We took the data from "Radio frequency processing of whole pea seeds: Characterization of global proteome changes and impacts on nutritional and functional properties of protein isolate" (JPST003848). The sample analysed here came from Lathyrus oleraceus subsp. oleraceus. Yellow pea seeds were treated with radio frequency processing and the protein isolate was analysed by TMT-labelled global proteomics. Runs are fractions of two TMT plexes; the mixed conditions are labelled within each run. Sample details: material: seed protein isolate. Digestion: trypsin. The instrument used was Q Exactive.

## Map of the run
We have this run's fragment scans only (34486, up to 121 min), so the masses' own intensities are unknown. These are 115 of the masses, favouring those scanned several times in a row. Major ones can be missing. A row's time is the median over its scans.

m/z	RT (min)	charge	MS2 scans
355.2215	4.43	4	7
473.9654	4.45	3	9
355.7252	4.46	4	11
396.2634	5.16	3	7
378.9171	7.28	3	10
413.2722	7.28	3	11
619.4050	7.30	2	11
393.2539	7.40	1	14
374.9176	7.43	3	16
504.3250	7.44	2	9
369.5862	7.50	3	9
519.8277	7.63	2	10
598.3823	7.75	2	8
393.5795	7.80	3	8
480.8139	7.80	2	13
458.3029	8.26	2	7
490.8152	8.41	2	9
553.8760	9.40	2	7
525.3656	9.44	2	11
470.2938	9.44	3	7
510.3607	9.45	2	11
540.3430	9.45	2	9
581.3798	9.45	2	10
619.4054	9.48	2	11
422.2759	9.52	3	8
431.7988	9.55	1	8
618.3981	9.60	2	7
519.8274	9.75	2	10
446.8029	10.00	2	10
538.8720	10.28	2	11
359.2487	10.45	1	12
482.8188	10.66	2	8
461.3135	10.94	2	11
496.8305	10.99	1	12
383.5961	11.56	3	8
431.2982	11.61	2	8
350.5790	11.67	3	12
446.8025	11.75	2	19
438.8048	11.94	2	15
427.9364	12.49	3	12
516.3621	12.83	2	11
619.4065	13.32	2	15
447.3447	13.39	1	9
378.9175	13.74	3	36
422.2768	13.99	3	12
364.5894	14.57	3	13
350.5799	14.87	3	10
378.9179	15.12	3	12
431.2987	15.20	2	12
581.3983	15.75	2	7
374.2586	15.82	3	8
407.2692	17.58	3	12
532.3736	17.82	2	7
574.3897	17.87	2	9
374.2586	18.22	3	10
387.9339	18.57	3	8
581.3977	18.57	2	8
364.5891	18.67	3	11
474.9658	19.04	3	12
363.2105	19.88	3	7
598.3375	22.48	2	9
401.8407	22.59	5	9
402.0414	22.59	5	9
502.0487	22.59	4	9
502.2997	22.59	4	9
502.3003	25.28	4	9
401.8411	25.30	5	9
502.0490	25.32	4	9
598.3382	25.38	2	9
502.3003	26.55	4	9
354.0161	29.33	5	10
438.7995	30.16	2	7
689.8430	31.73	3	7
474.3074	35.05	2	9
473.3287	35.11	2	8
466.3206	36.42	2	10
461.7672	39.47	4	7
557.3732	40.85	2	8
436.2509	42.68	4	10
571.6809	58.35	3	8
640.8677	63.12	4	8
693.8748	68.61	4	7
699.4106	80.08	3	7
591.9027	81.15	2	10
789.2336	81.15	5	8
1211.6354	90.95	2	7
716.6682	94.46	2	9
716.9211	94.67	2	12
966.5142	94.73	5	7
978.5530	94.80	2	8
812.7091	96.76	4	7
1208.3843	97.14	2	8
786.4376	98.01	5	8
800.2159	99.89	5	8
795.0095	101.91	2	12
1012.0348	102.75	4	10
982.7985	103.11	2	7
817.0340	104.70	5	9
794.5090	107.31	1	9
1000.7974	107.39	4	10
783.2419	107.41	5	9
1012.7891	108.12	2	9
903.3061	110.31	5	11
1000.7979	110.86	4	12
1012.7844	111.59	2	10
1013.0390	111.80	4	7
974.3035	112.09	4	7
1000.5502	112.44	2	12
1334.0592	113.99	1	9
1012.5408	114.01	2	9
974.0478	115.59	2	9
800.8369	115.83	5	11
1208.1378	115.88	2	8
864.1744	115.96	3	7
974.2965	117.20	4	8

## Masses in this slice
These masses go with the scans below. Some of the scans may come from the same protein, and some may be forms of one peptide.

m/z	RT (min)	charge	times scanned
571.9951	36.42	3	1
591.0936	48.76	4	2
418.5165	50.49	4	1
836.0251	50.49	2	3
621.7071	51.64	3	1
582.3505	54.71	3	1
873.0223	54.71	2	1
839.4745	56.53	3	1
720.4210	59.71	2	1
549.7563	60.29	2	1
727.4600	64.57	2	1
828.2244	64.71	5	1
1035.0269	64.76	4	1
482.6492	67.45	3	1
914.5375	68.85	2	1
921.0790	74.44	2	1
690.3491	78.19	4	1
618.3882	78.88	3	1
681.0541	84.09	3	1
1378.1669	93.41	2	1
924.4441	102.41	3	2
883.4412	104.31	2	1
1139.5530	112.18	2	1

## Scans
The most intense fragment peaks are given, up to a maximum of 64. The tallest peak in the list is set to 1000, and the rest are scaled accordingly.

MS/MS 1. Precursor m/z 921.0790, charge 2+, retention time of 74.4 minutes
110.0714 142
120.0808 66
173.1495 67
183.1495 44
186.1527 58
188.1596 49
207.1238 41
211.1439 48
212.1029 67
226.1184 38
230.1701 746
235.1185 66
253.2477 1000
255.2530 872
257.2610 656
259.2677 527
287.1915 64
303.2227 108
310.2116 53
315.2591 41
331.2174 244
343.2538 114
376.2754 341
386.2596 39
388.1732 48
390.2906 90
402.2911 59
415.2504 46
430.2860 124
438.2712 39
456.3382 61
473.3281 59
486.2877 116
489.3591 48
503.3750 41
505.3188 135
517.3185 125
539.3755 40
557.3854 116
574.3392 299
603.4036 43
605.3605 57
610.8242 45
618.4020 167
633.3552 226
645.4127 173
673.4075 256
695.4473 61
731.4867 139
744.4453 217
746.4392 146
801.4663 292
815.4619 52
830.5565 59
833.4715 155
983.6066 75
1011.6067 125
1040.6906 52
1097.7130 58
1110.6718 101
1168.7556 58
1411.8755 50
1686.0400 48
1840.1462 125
Assignment: (tmt)-TVSGVAGPLVILEK(tmt) (prob. 0.99)
Protein: Vacuolar proton pump subunit B (KIW84_066255, A0A9D4WFA1)
Ion assignments:
226.1184	internal AGP
230.1701	cleaved tag
303.2227	a1
310.2116	internal PLV
331.2174	b1
376.2754	y1
402.2911	a2
430.2860	b2
505.3188	y2
517.3185	b3
574.3392	b4
618.4020	y3
645.4127	a5
673.4075	b5
731.4867	y4
744.4453	b6
801.4663	b7
830.5565	y5
983.6066	a9
1011.6067	b9
1040.6906	y7
1097.7130	y8
1110.6718	b10
1168.7556	y9
1411.8755	y12

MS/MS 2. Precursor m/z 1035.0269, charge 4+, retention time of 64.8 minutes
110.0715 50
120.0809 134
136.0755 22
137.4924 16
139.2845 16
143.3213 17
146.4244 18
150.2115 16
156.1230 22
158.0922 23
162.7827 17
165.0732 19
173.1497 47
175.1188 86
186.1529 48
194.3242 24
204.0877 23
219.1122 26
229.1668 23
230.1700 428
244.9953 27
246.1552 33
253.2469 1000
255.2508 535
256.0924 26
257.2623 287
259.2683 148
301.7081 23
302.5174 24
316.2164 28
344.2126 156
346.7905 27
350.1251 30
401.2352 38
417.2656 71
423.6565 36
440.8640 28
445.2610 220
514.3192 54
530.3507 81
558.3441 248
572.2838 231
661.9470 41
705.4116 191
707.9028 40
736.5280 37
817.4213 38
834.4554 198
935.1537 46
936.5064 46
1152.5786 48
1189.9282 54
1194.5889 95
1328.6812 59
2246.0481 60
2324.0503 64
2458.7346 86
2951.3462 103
Assignment: (tmt)-NTIFESGTDAAFASHK(tmt)TNEVYFFK(tmt)GDYYAR (prob. 0.90)
Protein: Albumin-2 (P08688)
Ion assignments:
110.0715	H immonium
120.0809	F immonium
136.0755	Y immonium
158.0922	y1-NH3
175.1188	y1
230.1700	cleaved tag
246.1552	y2
316.2164	a1
344.2126	b1
417.2656	a2
445.2610	b2
530.3507	a3
558.3441	b3
572.2838	y4
705.4116	b4
817.4213	b5-NH3
834.4554	b5
1194.5889	b9

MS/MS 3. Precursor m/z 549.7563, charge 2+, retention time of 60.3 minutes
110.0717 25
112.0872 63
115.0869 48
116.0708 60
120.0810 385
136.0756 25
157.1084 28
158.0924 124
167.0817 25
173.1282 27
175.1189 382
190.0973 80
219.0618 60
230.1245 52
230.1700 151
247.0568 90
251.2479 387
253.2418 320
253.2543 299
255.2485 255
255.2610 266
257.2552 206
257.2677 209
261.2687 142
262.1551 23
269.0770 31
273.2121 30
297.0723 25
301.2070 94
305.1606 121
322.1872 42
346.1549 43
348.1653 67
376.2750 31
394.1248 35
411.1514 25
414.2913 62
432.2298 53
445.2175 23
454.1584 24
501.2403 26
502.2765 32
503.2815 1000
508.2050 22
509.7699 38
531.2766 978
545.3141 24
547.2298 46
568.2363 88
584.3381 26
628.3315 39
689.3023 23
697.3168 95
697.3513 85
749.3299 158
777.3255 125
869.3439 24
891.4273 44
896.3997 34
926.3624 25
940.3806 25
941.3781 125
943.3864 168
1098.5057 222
Assignment: [+229.1629]-N[-17.0265]GFPC[+45.9877]FR (prob. 0.35)
Protein: Albumin-2 (P08688), if the peptide is right
Ion assignments:
112.0872	R-NH3 immonium
120.0810	F immonium
157.1084	y1-H2O
158.0924	y1-NH3
175.1189	y1
219.0618	internal PC[+45.9877]-CO
230.1700	cleaved tag
247.0568	internal PC[+45.9877]
269.0770	internal C[+45.9877]F-CO
297.0723	internal C[+45.9877]F
305.1606	y2-NH3
322.1872	y2
394.1248	internal FPC[+45.9877]
454.1584	y3-NH3
503.2815	a3
531.2766	b3
568.2363	y4
628.3315	b4
749.3299	a5
777.3255	b5
1098.5057	prec

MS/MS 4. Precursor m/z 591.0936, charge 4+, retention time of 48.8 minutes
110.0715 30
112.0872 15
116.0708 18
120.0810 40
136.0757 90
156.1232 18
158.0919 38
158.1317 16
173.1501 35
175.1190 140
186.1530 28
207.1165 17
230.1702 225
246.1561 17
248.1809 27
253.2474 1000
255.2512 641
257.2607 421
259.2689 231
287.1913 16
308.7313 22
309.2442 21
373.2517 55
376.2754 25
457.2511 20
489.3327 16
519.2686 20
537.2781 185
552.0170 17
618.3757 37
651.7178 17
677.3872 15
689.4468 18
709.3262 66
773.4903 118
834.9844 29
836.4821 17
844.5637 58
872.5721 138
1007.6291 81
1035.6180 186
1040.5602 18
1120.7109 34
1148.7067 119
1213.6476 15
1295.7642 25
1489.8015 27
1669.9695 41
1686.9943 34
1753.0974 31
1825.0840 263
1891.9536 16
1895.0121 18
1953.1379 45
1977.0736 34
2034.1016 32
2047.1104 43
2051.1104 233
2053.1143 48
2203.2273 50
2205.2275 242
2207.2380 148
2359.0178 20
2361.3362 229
Assignment: (tmt)-GK(tmt)EVYLFK(tmt)GDQYAR (prob. 0.99)
Protein: Albumin-2 (P08688)
Ion assignments:
112.0872	R-NH3 immonium
120.0810	F immonium
136.0757	Y immonium
158.0919	y1-NH3
175.1190	y1
230.1702	cleaved tag
246.1561	y2
287.1913	b1
519.2686	y4-H2O
537.2781	y4
651.7178	b11+++
709.3262	y6
773.4903	b3
1007.6291	a5
1035.6180	b5
1120.7109	a6
1148.7067	b6
1213.6476	y8
1295.7642	b7
1489.8015	y10
1825.0840	b10
1953.1379	b11
2361.3362	prec

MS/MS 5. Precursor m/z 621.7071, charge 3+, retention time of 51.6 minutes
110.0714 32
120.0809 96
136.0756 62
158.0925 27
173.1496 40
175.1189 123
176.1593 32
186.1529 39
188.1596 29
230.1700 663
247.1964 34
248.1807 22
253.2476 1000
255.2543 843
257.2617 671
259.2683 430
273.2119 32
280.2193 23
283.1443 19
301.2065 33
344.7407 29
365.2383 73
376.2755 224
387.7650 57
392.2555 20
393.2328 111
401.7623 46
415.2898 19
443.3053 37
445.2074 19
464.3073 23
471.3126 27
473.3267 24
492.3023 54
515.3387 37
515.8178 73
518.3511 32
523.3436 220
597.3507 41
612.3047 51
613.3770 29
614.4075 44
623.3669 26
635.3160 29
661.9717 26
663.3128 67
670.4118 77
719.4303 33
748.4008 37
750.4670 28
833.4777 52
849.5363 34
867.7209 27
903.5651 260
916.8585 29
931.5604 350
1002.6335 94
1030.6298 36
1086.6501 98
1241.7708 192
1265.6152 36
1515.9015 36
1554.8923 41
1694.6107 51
Assignment: (tmt)-K(tmt)TNEVYFFK(tmt) (prob. 0.99)
Protein: Albumin-2 (P08688)
Ion assignments:
120.0809	F immonium
136.0756	Y immonium
230.1700	cleaved tag
344.7407	b2++
376.2755	y1
401.7623	b3++
515.8178	b5++
523.3436	y2
597.3507	b6++
670.4118	y3
833.4777	y4
903.5651	a4
931.5604	b4
1002.6335	a5
1030.6298	b5

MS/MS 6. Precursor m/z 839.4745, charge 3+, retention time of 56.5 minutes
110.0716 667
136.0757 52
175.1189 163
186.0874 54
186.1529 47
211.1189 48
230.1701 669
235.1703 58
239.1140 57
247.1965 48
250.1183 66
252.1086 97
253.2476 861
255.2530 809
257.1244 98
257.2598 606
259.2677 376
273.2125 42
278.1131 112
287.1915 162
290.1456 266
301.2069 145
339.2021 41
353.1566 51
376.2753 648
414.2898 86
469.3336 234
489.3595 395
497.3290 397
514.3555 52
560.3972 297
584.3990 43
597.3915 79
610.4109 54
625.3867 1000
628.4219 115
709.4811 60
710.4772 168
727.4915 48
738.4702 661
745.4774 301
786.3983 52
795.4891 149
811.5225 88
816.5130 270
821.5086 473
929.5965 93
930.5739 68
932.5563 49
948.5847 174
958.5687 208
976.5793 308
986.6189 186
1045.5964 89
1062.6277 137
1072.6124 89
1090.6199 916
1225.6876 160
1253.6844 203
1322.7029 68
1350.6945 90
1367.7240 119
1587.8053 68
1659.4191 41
Assignment: (tmt)-GPIQLTHNYNYGLAGQAIK(tmt) (prob. 0.99)
Protein: Endochitinase (P36907)
Ion assignments:
110.0716	H immonium
136.0757	Y immonium
186.0874	internal GQ
211.1189	internal TH-CO
230.1701	cleaved tag
239.1140	internal TH
250.1183	internal NY-CO
252.1086	internal HN
257.1244	internal AGQ
278.1131	internal NY
287.1915	b1
339.2021	internal PIQ
353.1566	internal THN
376.2753	y1
469.3336	a3
489.3595	y2
497.3290	b3
560.3972	y3
597.3915	a4
625.3867	b4
710.4772	a5
738.4702	b5
745.4774	y5
816.5130	y6
821.5086	b6-H2O
929.5965	y7
948.5847	a7
958.5687	b7-H2O
976.5793	b7
986.6189	y8
1062.6277	a8
1072.6124	b8-H2O
1090.6199	b8
1225.6876	a9
1253.6844	b9
1350.6945	b10-NH3
1367.7240	b10
1587.8053	b12

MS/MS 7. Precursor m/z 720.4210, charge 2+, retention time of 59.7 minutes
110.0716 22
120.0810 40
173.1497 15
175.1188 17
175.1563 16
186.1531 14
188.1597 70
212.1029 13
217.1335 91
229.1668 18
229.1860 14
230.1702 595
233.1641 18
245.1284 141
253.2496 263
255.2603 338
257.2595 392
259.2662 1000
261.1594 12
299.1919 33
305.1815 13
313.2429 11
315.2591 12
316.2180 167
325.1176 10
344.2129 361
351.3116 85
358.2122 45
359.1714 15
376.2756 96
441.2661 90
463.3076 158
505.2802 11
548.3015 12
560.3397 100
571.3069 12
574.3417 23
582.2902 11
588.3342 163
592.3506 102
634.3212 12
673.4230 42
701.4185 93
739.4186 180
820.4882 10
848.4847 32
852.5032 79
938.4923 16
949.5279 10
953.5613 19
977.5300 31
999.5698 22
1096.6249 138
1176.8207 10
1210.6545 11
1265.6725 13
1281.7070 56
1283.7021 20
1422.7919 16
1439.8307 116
Assignment: (tmt)-DRSIFESK(tmt) (prob. 0.99)
Protein: AAA+ ATPase domain-containing protein (KIW84_035798, A0A9D4Y7R8)
Ion assignments:
120.0810	F immonium
230.1702	cleaved tag
376.2756	y1
463.3076	y2
560.3397	a3
571.3069	b3-NH3
574.3417	y3-H2O
588.3342	b3
592.3506	y3
673.4230	a4
701.4185	b4
739.4186	y4
820.4882	a5
848.4847	b5
852.5032	y5
949.5279	a6
977.5300	b6
1439.8307	prec

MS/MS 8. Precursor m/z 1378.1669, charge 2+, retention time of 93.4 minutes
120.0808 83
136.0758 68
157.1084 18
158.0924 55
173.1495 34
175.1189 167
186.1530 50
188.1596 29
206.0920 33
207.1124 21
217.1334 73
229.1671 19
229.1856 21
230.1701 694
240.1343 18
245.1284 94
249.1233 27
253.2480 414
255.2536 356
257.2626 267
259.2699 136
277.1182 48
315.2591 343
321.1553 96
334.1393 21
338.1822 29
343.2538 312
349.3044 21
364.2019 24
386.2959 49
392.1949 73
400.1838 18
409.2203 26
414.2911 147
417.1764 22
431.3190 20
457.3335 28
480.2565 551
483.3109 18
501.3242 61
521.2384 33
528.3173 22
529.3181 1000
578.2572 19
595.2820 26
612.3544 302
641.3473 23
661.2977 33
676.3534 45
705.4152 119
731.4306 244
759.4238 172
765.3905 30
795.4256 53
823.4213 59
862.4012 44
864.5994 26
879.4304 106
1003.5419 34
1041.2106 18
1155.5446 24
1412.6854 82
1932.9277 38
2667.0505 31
Assignment: (tmt)-IADM(ox)FPFFEGTVFENGIDAAYR (prob. 0.99)
Protein: Albumin-2 (P08688)
Ion assignments:
120.0808	F immonium
136.0758	Y immonium
157.1084	y1-H2O
158.0924	y1-NH3
175.1189	y1
217.1334	internal FP-CO
230.1701	cleaved tag
245.1284	internal FP
249.1233	internal FE-CO
277.1182	internal FE
315.2591	a1
321.1553	y2-NH3
334.1393	internal FEG
338.1822	y2
343.2538	b1
386.2959	a2
392.1949	y3-NH3
400.1838	internal NGID
409.2203	y3
414.2911	b2
480.2565	y4
501.3242	a3
521.2384	internal PFFE
529.3181	b3
578.2572	y5-NH3
595.2820	y5
612.3544	b4-CH4SO
676.3534	b4
759.4238	b5-CH4SO
765.3905	y7
795.4256	a5
823.4213	b5
862.4012	y8-NH3
879.4304	y8
1003.5419	b7-CH4SO
1155.5446	y10
1412.6854	y13
1932.9277	y17

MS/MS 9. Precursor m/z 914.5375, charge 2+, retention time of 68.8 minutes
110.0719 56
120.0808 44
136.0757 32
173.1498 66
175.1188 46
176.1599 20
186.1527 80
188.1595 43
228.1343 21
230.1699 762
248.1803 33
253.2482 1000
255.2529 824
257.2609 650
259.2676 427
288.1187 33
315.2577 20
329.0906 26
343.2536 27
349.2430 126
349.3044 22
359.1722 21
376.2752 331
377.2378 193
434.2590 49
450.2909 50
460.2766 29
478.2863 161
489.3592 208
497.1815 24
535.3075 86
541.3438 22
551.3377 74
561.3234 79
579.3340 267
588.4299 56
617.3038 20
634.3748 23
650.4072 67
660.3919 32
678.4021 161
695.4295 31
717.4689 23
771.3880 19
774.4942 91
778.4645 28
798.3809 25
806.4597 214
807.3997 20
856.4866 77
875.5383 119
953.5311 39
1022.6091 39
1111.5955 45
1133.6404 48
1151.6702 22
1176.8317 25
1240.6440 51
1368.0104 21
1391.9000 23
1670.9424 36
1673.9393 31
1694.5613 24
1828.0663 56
Assignment: (tmt)-FTTVQFTGEVLK(tmt) (prob. 0.99)
Protein: Vacuolar proton pump subunit B (KIW84_066255, A0A9D4WFA1)
Ion assignments:
120.0808	F immonium
230.1699	cleaved tag
288.1187	internal TGE
349.2430	a1
376.2752	y1
377.2378	b1
450.2909	a2
460.2766	b2-H2O
478.2863	b2
489.3592	y2
551.3377	a3
561.3234	b3-H2O
579.3340	b3
588.4299	y3
650.4072	a4
660.3919	b4-H2O
678.4021	b4
717.4689	y4
774.4942	y5
778.4645	a5
806.4597	b5
875.5383	y6
953.5311	b6
1022.6091	y7
1111.5955	b8
1133.6404	y8-NH3
1240.6440	b9
1828.0663	prec

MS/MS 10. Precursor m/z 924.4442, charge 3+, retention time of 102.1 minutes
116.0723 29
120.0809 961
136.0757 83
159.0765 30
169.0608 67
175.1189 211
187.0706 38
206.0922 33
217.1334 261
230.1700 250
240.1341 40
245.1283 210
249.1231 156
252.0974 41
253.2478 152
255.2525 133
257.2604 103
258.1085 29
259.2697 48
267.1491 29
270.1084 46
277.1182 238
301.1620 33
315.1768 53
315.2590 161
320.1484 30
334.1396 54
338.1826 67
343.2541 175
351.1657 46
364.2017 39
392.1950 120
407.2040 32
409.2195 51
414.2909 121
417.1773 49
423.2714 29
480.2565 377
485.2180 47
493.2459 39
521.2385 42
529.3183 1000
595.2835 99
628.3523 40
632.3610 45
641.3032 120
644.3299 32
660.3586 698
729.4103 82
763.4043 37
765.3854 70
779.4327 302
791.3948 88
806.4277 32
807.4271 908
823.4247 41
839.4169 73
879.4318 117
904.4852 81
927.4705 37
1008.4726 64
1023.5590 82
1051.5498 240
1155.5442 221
Assignment: not identified

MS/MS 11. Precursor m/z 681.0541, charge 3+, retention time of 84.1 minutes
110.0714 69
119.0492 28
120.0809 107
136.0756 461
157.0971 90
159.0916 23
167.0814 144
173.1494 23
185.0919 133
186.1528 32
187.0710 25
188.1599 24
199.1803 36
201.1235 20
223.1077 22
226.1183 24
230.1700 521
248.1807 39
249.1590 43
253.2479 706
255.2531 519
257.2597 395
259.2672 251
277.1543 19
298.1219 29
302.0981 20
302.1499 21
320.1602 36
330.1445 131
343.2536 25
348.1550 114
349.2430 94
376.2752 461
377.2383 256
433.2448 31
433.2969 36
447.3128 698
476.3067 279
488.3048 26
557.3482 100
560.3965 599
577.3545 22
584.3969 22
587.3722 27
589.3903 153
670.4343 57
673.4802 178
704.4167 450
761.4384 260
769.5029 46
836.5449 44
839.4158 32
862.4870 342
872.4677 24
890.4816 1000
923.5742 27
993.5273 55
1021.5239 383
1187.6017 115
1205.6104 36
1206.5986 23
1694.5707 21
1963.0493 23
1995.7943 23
Assignment: (tmt)-FVLDGEMPSYLLAK(tmt) (prob. 0.99)
Protein: 3-isopropylmalate dehydratase large subunit (KIW84_063459, A0A9D4W7R0)
Ion assignments:
120.0809	F immonium
136.0756	Y immonium
157.0971	internal PS-CO
167.0814	internal PS-H2O
185.0919	internal PS
187.0710	internal GE
230.1700	cleaved tag
249.1590	internal YL-CO
277.1543	internal YL
302.0981	internal DGE
330.1445	internal PSY-H2O
348.1550	internal PSY
349.2430	a1
376.2752	y1
377.2383	b1
447.3128	y2
476.3067	b2
560.3965	y3
589.3903	b3
673.4802	y4
704.4167	b4
761.4384	b5
836.5449	y5
862.4870	a6
872.4677	b6-H2O
890.4816	b6
923.5742	y6
993.5273	a7
1021.5239	b7
1187.6017	b9-H2O
1205.6104	b9

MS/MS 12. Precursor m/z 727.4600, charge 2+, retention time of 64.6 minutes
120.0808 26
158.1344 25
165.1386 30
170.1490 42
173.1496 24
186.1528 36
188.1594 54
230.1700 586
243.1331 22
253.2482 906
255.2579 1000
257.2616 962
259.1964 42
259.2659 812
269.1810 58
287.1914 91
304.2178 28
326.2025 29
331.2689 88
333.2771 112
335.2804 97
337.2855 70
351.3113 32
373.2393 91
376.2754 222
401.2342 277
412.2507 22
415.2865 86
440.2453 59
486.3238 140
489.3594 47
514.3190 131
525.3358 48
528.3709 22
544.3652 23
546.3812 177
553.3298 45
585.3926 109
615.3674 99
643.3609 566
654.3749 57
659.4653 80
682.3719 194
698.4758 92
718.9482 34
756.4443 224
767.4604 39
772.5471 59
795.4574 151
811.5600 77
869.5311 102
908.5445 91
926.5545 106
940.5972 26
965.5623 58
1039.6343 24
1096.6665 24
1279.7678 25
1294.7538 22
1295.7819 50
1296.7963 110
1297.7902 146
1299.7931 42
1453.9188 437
Assignment: (tmt)-VSHEILLGK(tmt) (prob. 0.75)
Protein: Endonuclease/exonuclease/phosphatase domain-containing protein (KIW84_066369, A0A9D4WHA6), if the peptide is right
Ion assignments:
230.1700	cleaved tag
376.2754	y1
415.2865	y2-H2O
525.3358	a3
528.3709	y3-H2O
546.3812	y3
553.3298	b3
654.3749	a4
659.4653	y4
682.3719	b4
718.9482	prec-NH3++
767.4604	a5
772.5471	y5
795.4574	b5
908.5445	b6
1453.9188	prec

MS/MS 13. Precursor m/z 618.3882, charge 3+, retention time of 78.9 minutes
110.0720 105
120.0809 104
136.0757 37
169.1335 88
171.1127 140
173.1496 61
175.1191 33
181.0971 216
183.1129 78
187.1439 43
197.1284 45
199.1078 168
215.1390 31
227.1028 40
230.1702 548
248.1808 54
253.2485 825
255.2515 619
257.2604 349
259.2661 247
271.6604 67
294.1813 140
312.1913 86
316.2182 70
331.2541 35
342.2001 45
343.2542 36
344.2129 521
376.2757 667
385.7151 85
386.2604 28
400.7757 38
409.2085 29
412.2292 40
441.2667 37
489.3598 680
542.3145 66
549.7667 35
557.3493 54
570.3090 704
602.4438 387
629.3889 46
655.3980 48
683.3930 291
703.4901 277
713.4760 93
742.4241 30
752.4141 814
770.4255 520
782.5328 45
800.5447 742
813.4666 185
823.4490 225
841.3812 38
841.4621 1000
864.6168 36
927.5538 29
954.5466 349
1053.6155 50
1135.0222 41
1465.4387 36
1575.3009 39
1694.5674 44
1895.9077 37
Assignment: (tmt)-NPEISALVPTLLK(tmt) (prob. 0.99)
Protein: TOG domain-containing protein (KIW84_030259, A0A9D5AZ25)
Ion assignments:
169.1335	internal VP-CO
171.1127	internal PT-CO
181.0971	internal PT-H2O
187.1439	internal TL-CO
197.1284	internal VP
199.1078	internal PT
215.1390	internal TL
227.1028	internal PE
230.1702	cleaved tag
294.1813	internal PTL-H2O
312.1913	internal PTL
316.2182	a1
344.2129	b1
376.2757	y1
400.7757	y5++
441.2667	b2
489.3598	y2
542.3145	a3
570.3090	b3
602.4438	y3
655.3980	a4
683.3930	b4
703.4901	y4
752.4141	b5-H2O
770.4255	b5
782.5328	y5-H2O
800.5447	y5
813.4666	a6
823.4490	b6-H2O
841.4621	b6
954.5466	b7
1053.6155	b8

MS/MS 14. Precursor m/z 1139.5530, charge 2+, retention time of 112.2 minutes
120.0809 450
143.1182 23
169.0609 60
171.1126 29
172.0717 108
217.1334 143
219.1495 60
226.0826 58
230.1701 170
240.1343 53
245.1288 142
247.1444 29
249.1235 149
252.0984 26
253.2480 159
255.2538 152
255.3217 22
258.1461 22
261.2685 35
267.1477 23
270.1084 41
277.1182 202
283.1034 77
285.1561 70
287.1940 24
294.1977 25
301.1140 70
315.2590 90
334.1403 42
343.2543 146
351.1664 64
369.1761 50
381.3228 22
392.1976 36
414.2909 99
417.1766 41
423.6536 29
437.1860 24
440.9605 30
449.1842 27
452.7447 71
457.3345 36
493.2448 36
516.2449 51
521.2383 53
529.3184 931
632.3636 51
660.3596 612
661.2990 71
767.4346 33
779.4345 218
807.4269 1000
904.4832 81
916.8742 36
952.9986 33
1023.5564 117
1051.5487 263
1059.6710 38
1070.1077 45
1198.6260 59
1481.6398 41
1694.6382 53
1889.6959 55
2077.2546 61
Against scan 8, the neutral mass is about 477.23 Da lighter. Shared peaks include that scan's b1, b2 and b3.
Assignment: (tmt)-IADMFPFFEGTVFENGID (prob. 0.85)
Protein: Albumin-2 (P08688)
Ion assignments:
120.0809	F immonium
143.1182	internal GI-CO
171.1126	internal GI
172.0717	internal NG
217.1334	internal FP-CO
219.1495	internal VF-CO
230.1701	cleaved tag
240.1343	internal GTV-H2O
245.1288	internal FP
247.1444	internal VF
249.1235	internal FE-CO
258.1461	internal GTV
277.1182	internal FE
283.1034	internal ENG-H2O
285.1561	internal NGI
301.1140	internal ENG
315.2590	a1
334.1403	internal FEG
343.2543	b1
392.1976	internal FPF
414.2909	b2
521.2383	internal PFFE
529.3184	b3
632.3636	a4
660.3596	b4
779.4345	a5
807.4269	b5
904.4832	b6
1023.5564	a7
1051.5487	b7
1198.6260	b8

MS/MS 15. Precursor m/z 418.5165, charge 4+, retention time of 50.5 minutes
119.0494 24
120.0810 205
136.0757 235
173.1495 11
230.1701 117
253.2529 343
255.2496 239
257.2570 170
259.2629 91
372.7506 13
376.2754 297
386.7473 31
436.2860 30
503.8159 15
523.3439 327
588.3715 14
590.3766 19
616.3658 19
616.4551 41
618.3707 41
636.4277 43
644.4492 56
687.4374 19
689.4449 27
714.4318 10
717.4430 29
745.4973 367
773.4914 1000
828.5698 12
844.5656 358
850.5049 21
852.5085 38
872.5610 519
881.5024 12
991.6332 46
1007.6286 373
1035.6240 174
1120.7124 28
Against scan 4, the neutral mass is about 690.31 Da lighter. The peaks in common include scan 4's b3 and b5. Moved by the same mass: scan 4's y8 to 523.3439 (y2 here).
Assignment: (tmt)-GK(tmt)EVYLFK(tmt) (prob. 0.99)
Protein: Albumin-2 (P08688)
Ion assignments:
120.0810	F immonium
136.0757	Y immonium
230.1701	cleaved tag
376.2754	y1
523.3439	y2
616.4551	a2
636.4277	y3
644.4492	b2
745.4973	a3
773.4914	b3
844.5656	a4
872.5610	b4
1007.6286	a5
1035.6240	b5

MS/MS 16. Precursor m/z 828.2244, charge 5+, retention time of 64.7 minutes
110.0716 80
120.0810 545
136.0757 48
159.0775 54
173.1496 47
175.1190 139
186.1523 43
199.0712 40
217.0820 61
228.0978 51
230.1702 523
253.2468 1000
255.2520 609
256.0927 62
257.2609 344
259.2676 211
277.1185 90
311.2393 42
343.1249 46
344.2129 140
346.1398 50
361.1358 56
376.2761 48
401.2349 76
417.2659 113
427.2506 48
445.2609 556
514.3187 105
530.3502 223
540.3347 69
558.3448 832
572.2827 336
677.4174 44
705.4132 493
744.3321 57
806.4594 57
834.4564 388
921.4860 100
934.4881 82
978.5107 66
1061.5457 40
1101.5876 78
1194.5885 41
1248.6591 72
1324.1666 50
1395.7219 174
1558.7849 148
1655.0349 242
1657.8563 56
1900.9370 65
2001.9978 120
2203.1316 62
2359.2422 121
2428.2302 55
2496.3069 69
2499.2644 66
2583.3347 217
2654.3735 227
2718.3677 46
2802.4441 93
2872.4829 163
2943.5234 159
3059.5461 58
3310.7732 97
The same neutral mass as scan 2, in a different charge state and at about the same time. Recurring here: scan 2's b1, b2, b3, b4, b5, b9, y1 and y4.
Assignment: (tmt)-NTIFESGTDAAFASHK(tmt)TNEVYFFK(tmt)GDYYAR (prob. 0.99)
Protein: Albumin-2 (P08688)
Ion assignments:
110.0716	H immonium
120.0810	F immonium
136.0757	Y immonium
159.0775	internal GT
175.1190	y1
199.0712	internal ES-H2O
217.0820	internal ES
230.1702	cleaved tag
277.1185	internal FE
344.2129	b1
361.1358	internal SGTD
417.2659	a2
427.2506	b2-H2O
445.2609	b2
530.3502	a3
540.3347	b3-H2O
558.3448	b3
572.2827	y4
677.4174	a4
705.4132	b4
744.3321	y6
806.4594	a5
834.4564	b5
921.4860	b6
934.4881	y19+++
978.5107	b7
1061.5457	b8-H2O
1101.5876	y7
1194.5885	b9
1248.6591	y8
1395.7219	y9
1558.7849	y10
1657.8563	y11
1900.9370	y13
2001.9978	y14
2359.2422	y15
2496.3069	y16
2583.3347	y17
2654.3735	y18
2872.4829	y20
2943.5234	y21

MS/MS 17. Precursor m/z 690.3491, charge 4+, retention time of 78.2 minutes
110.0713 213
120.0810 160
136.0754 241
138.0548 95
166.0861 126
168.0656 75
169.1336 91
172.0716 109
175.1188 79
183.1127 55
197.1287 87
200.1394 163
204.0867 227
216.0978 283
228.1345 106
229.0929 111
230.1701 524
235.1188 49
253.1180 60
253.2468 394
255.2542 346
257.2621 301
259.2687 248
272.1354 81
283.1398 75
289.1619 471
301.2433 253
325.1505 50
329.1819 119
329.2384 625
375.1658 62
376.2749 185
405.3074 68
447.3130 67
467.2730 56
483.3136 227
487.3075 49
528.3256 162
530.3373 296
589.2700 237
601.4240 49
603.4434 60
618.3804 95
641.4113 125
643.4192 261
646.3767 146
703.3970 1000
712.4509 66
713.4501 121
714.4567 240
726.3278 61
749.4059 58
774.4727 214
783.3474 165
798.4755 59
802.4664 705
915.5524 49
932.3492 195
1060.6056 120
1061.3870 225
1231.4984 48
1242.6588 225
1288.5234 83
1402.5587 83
Assignment: [+229.1629]-VPGYGVITNIINGGIEC[+45.9877]GHGQDNR (prob. 0.90)
Protein: Endochitinase (P36907)
Ion assignments:
110.0713	H immonium
136.0754	Y immonium
172.0716	internal NG
175.1188	y1
200.1394	internal NI-CO
216.0978	internal TN
228.1345	internal NI
229.0929	internal NGG
230.1701	cleaved tag
272.1354	y2-NH3
289.1619	y2
301.2433	a1
329.1819	internal ITN
329.2384	b1
375.1658	internal PGYG
483.3136	b3
589.2700	y5
618.3804	a4
646.3767	b4
703.3970	b5
726.3278	y6
774.4727	a6
783.3474	y7
802.4664	b6
915.5524	b7
932.3492	y8
1061.3870	y9
1231.4984	y11
1288.5234	y12
1402.5587	y13

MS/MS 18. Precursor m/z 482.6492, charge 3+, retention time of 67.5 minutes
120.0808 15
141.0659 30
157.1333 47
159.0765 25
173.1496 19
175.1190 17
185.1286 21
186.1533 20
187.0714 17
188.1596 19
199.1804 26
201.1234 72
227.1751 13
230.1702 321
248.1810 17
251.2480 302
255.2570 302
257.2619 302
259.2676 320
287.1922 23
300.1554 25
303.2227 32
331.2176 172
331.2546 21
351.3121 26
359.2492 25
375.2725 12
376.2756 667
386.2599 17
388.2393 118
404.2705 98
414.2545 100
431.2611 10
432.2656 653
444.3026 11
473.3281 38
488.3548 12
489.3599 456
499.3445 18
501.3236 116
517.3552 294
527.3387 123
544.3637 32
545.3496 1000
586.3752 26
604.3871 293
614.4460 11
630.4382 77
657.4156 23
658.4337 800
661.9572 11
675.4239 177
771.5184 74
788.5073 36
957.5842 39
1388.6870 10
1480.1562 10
Assignment: (tmt)-TTILLADLK(tmt) (prob. 0.99)
Protein: Uncharacterized protein (KIW84_054967, A0A9D5AJ66)
Ion assignments:
157.1333	internal LA-CO
159.0765	internal AD-CO
185.1286	internal LA
187.0714	internal AD
199.1804	internal IL-CO
227.1751	internal IL
230.1702	cleaved tag
300.1554	internal LAD
303.2227	a1
331.2176	b1
359.2492	y1-NH3
376.2756	y1
404.2705	a2
414.2545	b2-H2O
432.2656	b2
489.3599	y2
517.3552	a3
527.3387	b3-H2O
545.3496	b3
586.3752	y3-H2O
604.3871	y3
630.4382	a4
657.4156	y4-H2O
658.4337	b4
675.4239	y4
771.5184	b5
788.5073	y5
957.5842	b7

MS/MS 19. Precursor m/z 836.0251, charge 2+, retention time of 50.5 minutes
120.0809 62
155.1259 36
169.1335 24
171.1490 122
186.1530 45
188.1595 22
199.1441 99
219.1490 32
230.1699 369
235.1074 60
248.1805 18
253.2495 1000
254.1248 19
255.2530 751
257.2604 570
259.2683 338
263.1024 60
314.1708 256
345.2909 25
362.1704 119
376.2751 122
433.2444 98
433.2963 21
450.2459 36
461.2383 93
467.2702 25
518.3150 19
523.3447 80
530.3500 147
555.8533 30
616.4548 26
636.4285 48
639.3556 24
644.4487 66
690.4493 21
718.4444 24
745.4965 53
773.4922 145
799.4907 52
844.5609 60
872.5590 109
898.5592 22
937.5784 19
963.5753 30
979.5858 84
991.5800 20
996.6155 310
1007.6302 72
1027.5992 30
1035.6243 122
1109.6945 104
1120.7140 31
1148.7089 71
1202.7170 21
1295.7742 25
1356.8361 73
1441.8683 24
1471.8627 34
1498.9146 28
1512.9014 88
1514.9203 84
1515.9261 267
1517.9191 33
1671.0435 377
Same neutral mass as scan 15, at another charge and at about the same time. The peaks in common include scan 15's b2, b3, b4, b5, y1, y2 and y3.
Assignment: (tmt)-GK(tmt)EVYLFK(tmt) (prob. 0.90)
Protein: Albumin-2 (P08688)
Ion assignments:
120.0809	F immonium
230.1699	cleaved tag
376.2751	y1
518.3150	b5++
523.3447	y2
616.4548	a2
636.4285	y3
644.4487	b2
745.4965	a3
773.4922	b3
799.4907	y4
844.5609	a4
872.5590	b4
898.5592	y5
1007.6302	a5
1027.5992	y6
1035.6243	b5
1120.7140	a6
1148.7089	b6
1295.7742	b7
1671.0435	prec

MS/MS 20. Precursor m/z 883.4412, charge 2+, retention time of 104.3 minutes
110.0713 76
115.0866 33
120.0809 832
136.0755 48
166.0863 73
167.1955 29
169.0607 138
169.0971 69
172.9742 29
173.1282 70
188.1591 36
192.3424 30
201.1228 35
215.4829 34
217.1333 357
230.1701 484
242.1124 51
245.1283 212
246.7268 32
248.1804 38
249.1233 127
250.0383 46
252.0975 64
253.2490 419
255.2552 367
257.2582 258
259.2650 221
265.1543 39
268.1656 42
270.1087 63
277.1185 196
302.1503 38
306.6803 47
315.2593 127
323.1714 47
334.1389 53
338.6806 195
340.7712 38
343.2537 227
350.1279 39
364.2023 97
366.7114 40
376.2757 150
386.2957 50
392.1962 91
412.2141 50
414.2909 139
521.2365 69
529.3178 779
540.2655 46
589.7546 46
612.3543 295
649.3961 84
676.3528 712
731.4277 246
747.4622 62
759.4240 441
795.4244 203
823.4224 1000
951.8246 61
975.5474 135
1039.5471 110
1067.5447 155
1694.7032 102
Compared with scan 8, this peptide measures about 989.45 Da lighter. The peaks in common include that scan's b1, b2, b3, b4 and b5.
Assignment: (tmt)-IADM(ox)FPFFEGTVF (prob. 0.99)
Protein: Albumin-2 (P08688)
Ion assignments:
120.0809	F immonium
166.0863	y1
230.1701	cleaved tag
265.1543	y2
315.2593	a1
334.1389	internal FEG
343.2537	b1
386.2957	a2
392.1962	internal FPF
414.2909	b2
521.2365	internal PFFE
529.3178	b3
612.3543	b4-CH4SO
676.3528	b4
759.4240	b5-CH4SO
795.4244	a5
823.4224	b5
1039.5471	a7
1067.5447	b7

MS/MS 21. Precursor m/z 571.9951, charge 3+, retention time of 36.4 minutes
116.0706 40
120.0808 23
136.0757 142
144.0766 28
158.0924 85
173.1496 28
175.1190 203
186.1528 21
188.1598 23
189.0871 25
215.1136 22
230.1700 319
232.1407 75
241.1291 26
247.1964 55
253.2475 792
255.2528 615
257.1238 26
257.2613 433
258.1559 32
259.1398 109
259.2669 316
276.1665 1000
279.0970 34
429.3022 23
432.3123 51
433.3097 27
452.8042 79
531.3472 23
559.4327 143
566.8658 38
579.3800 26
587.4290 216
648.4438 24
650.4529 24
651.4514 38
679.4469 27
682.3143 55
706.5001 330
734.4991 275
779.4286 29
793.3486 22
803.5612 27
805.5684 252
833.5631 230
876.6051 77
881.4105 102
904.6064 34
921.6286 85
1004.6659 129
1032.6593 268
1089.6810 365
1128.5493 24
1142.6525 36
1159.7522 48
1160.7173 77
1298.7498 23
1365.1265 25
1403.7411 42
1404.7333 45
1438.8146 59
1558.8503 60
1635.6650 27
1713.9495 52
Assignment: (tmt)-K(tmt)FVAQGAYDTR (prob. 0.99)
Protein: Vacuolar proton pump subunit B (KIW84_066255, A0A9D4WFA1)
Ion assignments:
120.0808	F immonium
136.0757	Y immonium
158.0924	y1-NH3
175.1190	y1
230.1700	cleaved tag
257.1238	internal AQG
258.1559	y2-H2O
259.1398	y2-NH3
276.1665	y2
279.0970	internal YD
452.8042	b4++
559.4327	a1
587.4290	b1
682.3143	y6
706.5001	a2
734.4991	b2
793.3486	y7-NH3
805.5684	a3
833.5631	b3
876.6051	a4
881.4105	y8
904.6064	b4
1004.6659	a5
1032.6593	b5
1089.6810	b6
1160.7173	b7
1438.8146	b9

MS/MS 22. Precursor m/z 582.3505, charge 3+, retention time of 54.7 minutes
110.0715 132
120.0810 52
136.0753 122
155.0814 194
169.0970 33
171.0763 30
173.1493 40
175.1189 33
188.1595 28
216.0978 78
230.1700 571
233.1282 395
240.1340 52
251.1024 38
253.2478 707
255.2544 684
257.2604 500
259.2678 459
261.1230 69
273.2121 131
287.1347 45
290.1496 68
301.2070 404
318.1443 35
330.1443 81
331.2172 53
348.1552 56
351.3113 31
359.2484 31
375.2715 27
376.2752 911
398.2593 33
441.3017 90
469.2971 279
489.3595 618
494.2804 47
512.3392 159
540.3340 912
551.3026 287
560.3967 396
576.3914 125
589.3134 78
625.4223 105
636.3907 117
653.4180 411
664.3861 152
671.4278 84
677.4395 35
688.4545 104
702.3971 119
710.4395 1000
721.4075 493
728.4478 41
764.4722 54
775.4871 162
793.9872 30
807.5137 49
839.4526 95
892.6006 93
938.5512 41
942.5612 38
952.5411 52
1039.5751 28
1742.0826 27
Assignment: (tmt)-APAALGPYSQAIK(tmt) (prob. 0.99)
Protein: Uncharacterized protein (KIW84_054967, A0A9D5AJ66)
Ion assignments:
136.0753	Y immonium
155.0814	internal GP
169.0970	internal PA
216.0978	internal SQ
230.1700	cleaved tag
233.1282	internal PY-CO
240.1340	internal PAA
251.1024	internal YS
261.1230	internal PY
273.2121	a1
287.1347	internal SQA
301.2070	b1
318.1443	internal GPY
330.1443	internal PYS-H2O
348.1552	internal PYS
359.2484	y1-NH3
376.2752	y1
398.2593	b2
441.3017	a3
469.2971	b3
489.3595	y2
512.3392	a4
540.3340	b4
560.3967	y3
625.4223	a5
653.4180	b5
671.4278	y4-NH3
688.4545	y4
710.4395	b6
775.4871	y5
938.5512	y6
952.5411	b8-H2O
1039.5751	b9-H2O

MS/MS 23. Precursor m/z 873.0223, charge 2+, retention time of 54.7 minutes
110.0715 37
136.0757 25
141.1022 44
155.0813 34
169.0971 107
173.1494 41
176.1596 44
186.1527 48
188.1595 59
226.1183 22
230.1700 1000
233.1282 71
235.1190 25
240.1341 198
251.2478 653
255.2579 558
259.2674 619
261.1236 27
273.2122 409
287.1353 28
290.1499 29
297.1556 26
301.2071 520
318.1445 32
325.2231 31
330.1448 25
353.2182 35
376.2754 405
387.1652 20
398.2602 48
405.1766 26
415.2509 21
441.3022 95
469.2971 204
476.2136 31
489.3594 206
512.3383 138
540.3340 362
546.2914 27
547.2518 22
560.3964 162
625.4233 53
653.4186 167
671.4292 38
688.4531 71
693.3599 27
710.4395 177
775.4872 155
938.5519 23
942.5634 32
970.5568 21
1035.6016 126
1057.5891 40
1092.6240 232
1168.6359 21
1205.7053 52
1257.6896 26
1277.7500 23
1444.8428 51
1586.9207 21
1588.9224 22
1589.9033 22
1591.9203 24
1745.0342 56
The same neutral mass as scan 22, in a different charge state and at about the same time. The peaks in common include scan 22's b5, b6, y1, y2, y3, y4, y5 and y6.
Assignment: (tmt)-APAALGPYSQAIK(tmt) (prob. 0.99)
Protein: Uncharacterized protein (KIW84_054967, A0A9D5AJ66)
Ion assignments:
136.0757	Y immonium
141.1022	internal PA-CO
155.0813	internal GP
169.0971	internal PA
230.1700	cleaved tag
233.1282	internal PY-CO
240.1341	internal PAA
261.1236	internal PY
273.2122	a1
287.1353	internal SQA
301.2071	b1
318.1445	internal GPY
353.2182	internal PAAL
376.2754	y1
398.2602	b2
405.1766	internal GPYS
441.3022	a3
469.2971	b3
476.2136	internal PYSQ
489.3594	y2
512.3383	a4
540.3340	b4
547.2518	internal PYSQA
560.3964	y3
625.4233	a5
653.4186	b5
671.4292	y4-NH3
688.4531	y4
710.4395	b6
775.4872	y5
938.5519	y6
942.5634	a8
970.5568	b8
1035.6016	y7
1057.5891	b9
1092.6240	y8
1205.7053	y9
1444.8428	y12
1745.0342	prec

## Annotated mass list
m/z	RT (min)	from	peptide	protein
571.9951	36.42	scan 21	(tmt)-K(tmt)FVAQGAYDTR	Vacuolar proton pump subunit B (A0A9D4WFA1)
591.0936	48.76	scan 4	(tmt)-GK(tmt)EVYLFK(tmt)GDQYAR	Albumin-2 (P08688)
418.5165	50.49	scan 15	(tmt)-GK(tmt)EVYLFK(tmt)	Albumin-2 (P08688)
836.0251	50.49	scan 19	(tmt)-GK(tmt)EVYLFK(tmt)	Albumin-2 (P08688)
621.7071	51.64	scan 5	(tmt)-K(tmt)TNEVYFFK(tmt)	Albumin-2 (P08688)
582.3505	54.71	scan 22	(tmt)-APAALGPYSQAIK(tmt)	Uncharacterized protein (A0A9D5AJ66)
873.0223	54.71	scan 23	(tmt)-APAALGPYSQAIK(tmt)	Uncharacterized protein (A0A9D5AJ66)
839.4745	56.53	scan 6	(tmt)-GPIQLTHNYNYGLAGQAIK(tmt)	Endochitinase (P36907)
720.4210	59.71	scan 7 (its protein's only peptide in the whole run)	(tmt)-DRSIFESK(tmt)	AAA+ ATPase domain-containing protein (A0A9D4Y7R8) (rests on one peptide)
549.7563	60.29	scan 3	[+229.1629]-N[-17.0265]GFPC[+45.9877]FR (only a guess)	Albumin-2 (P08688), if the peptide is right
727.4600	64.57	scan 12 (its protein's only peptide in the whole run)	(tmt)-VSHEILLGK(tmt) (uncertain)	Endonuclease/exonuclease/phosphatase domain-containing protein (A0A9D4WHA6), if the peptide is right (rests on one peptide)
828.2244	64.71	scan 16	(tmt)-NTIFESGTDAAFASHK(tmt)TNEVYFFK(tmt)GDYYAR	Albumin-2 (P08688)
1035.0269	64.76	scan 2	(tmt)-NTIFESGTDAAFASHK(tmt)TNEVYFFK(tmt)GDYYAR	Albumin-2 (P08688)
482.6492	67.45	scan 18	(tmt)-TTILLADLK(tmt)	Uncharacterized protein (A0A9D5AJ66)
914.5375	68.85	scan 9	(tmt)-FTTVQFTGEVLK(tmt)	Vacuolar proton pump subunit B (A0A9D4WFA1)
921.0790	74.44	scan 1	(tmt)-TVSGVAGPLVILEK(tmt)	Vacuolar proton pump subunit B (A0A9D4WFA1)
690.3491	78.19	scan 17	[+229.1629]-VPGYGVITNIINGGIEC[+45.9877]GHGQDNR	Endochitinase (P36907)
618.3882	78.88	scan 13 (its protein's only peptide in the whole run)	(tmt)-NPEISALVPTLLK(tmt)	TOG domain-containing protein (A0A9D5AZ25) (rests on one peptide)
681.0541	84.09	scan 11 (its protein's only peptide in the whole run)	(tmt)-FVLDGEMPSYLLAK(tmt)	3-isopropylmalate dehydratase large subunit (A0A9D4W7R0) (rests on one peptide)
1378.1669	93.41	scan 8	(tmt)-IADM(ox)FPFFEGTVFENGIDAAYR	Albumin-2 (P08688)
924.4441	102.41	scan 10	unknown	-
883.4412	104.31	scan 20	(tmt)-IADM(ox)FPFFEGTVF	Albumin-2 (P08688)
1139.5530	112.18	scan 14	(tmt)-IADMFPFFEGTVFENGID	Albumin-2 (P08688)

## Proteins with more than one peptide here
- Scans 1, 9 and 21: 3 peptides of Vacuolar proton pump subunit B (KIW84_066255, A0A9D4WFA1). These scans cover residues 55-68, 115-126 and 472-482 of its 521 residues.
- Scans 2, 4, 5, 8, 14, 15, 16, 19 and 20: 7 peptides of Albumin-2 (P08688). These scans cover residues 105-126, 130-143 and 168-197 of its 231 residues. Scan 3 may belong here too.
- Scans 6 and 17: 2 peptides of Endochitinase (P36907). These scans cover residues 192-210 and 265-288 of its 320 residues.
- Scans 18, 22 and 23: 2 peptides of Uncharacterized protein (KIW84_054967, A0A9D5AJ66). These scans cover residues 72-84 and 137-145 of its 187 residues.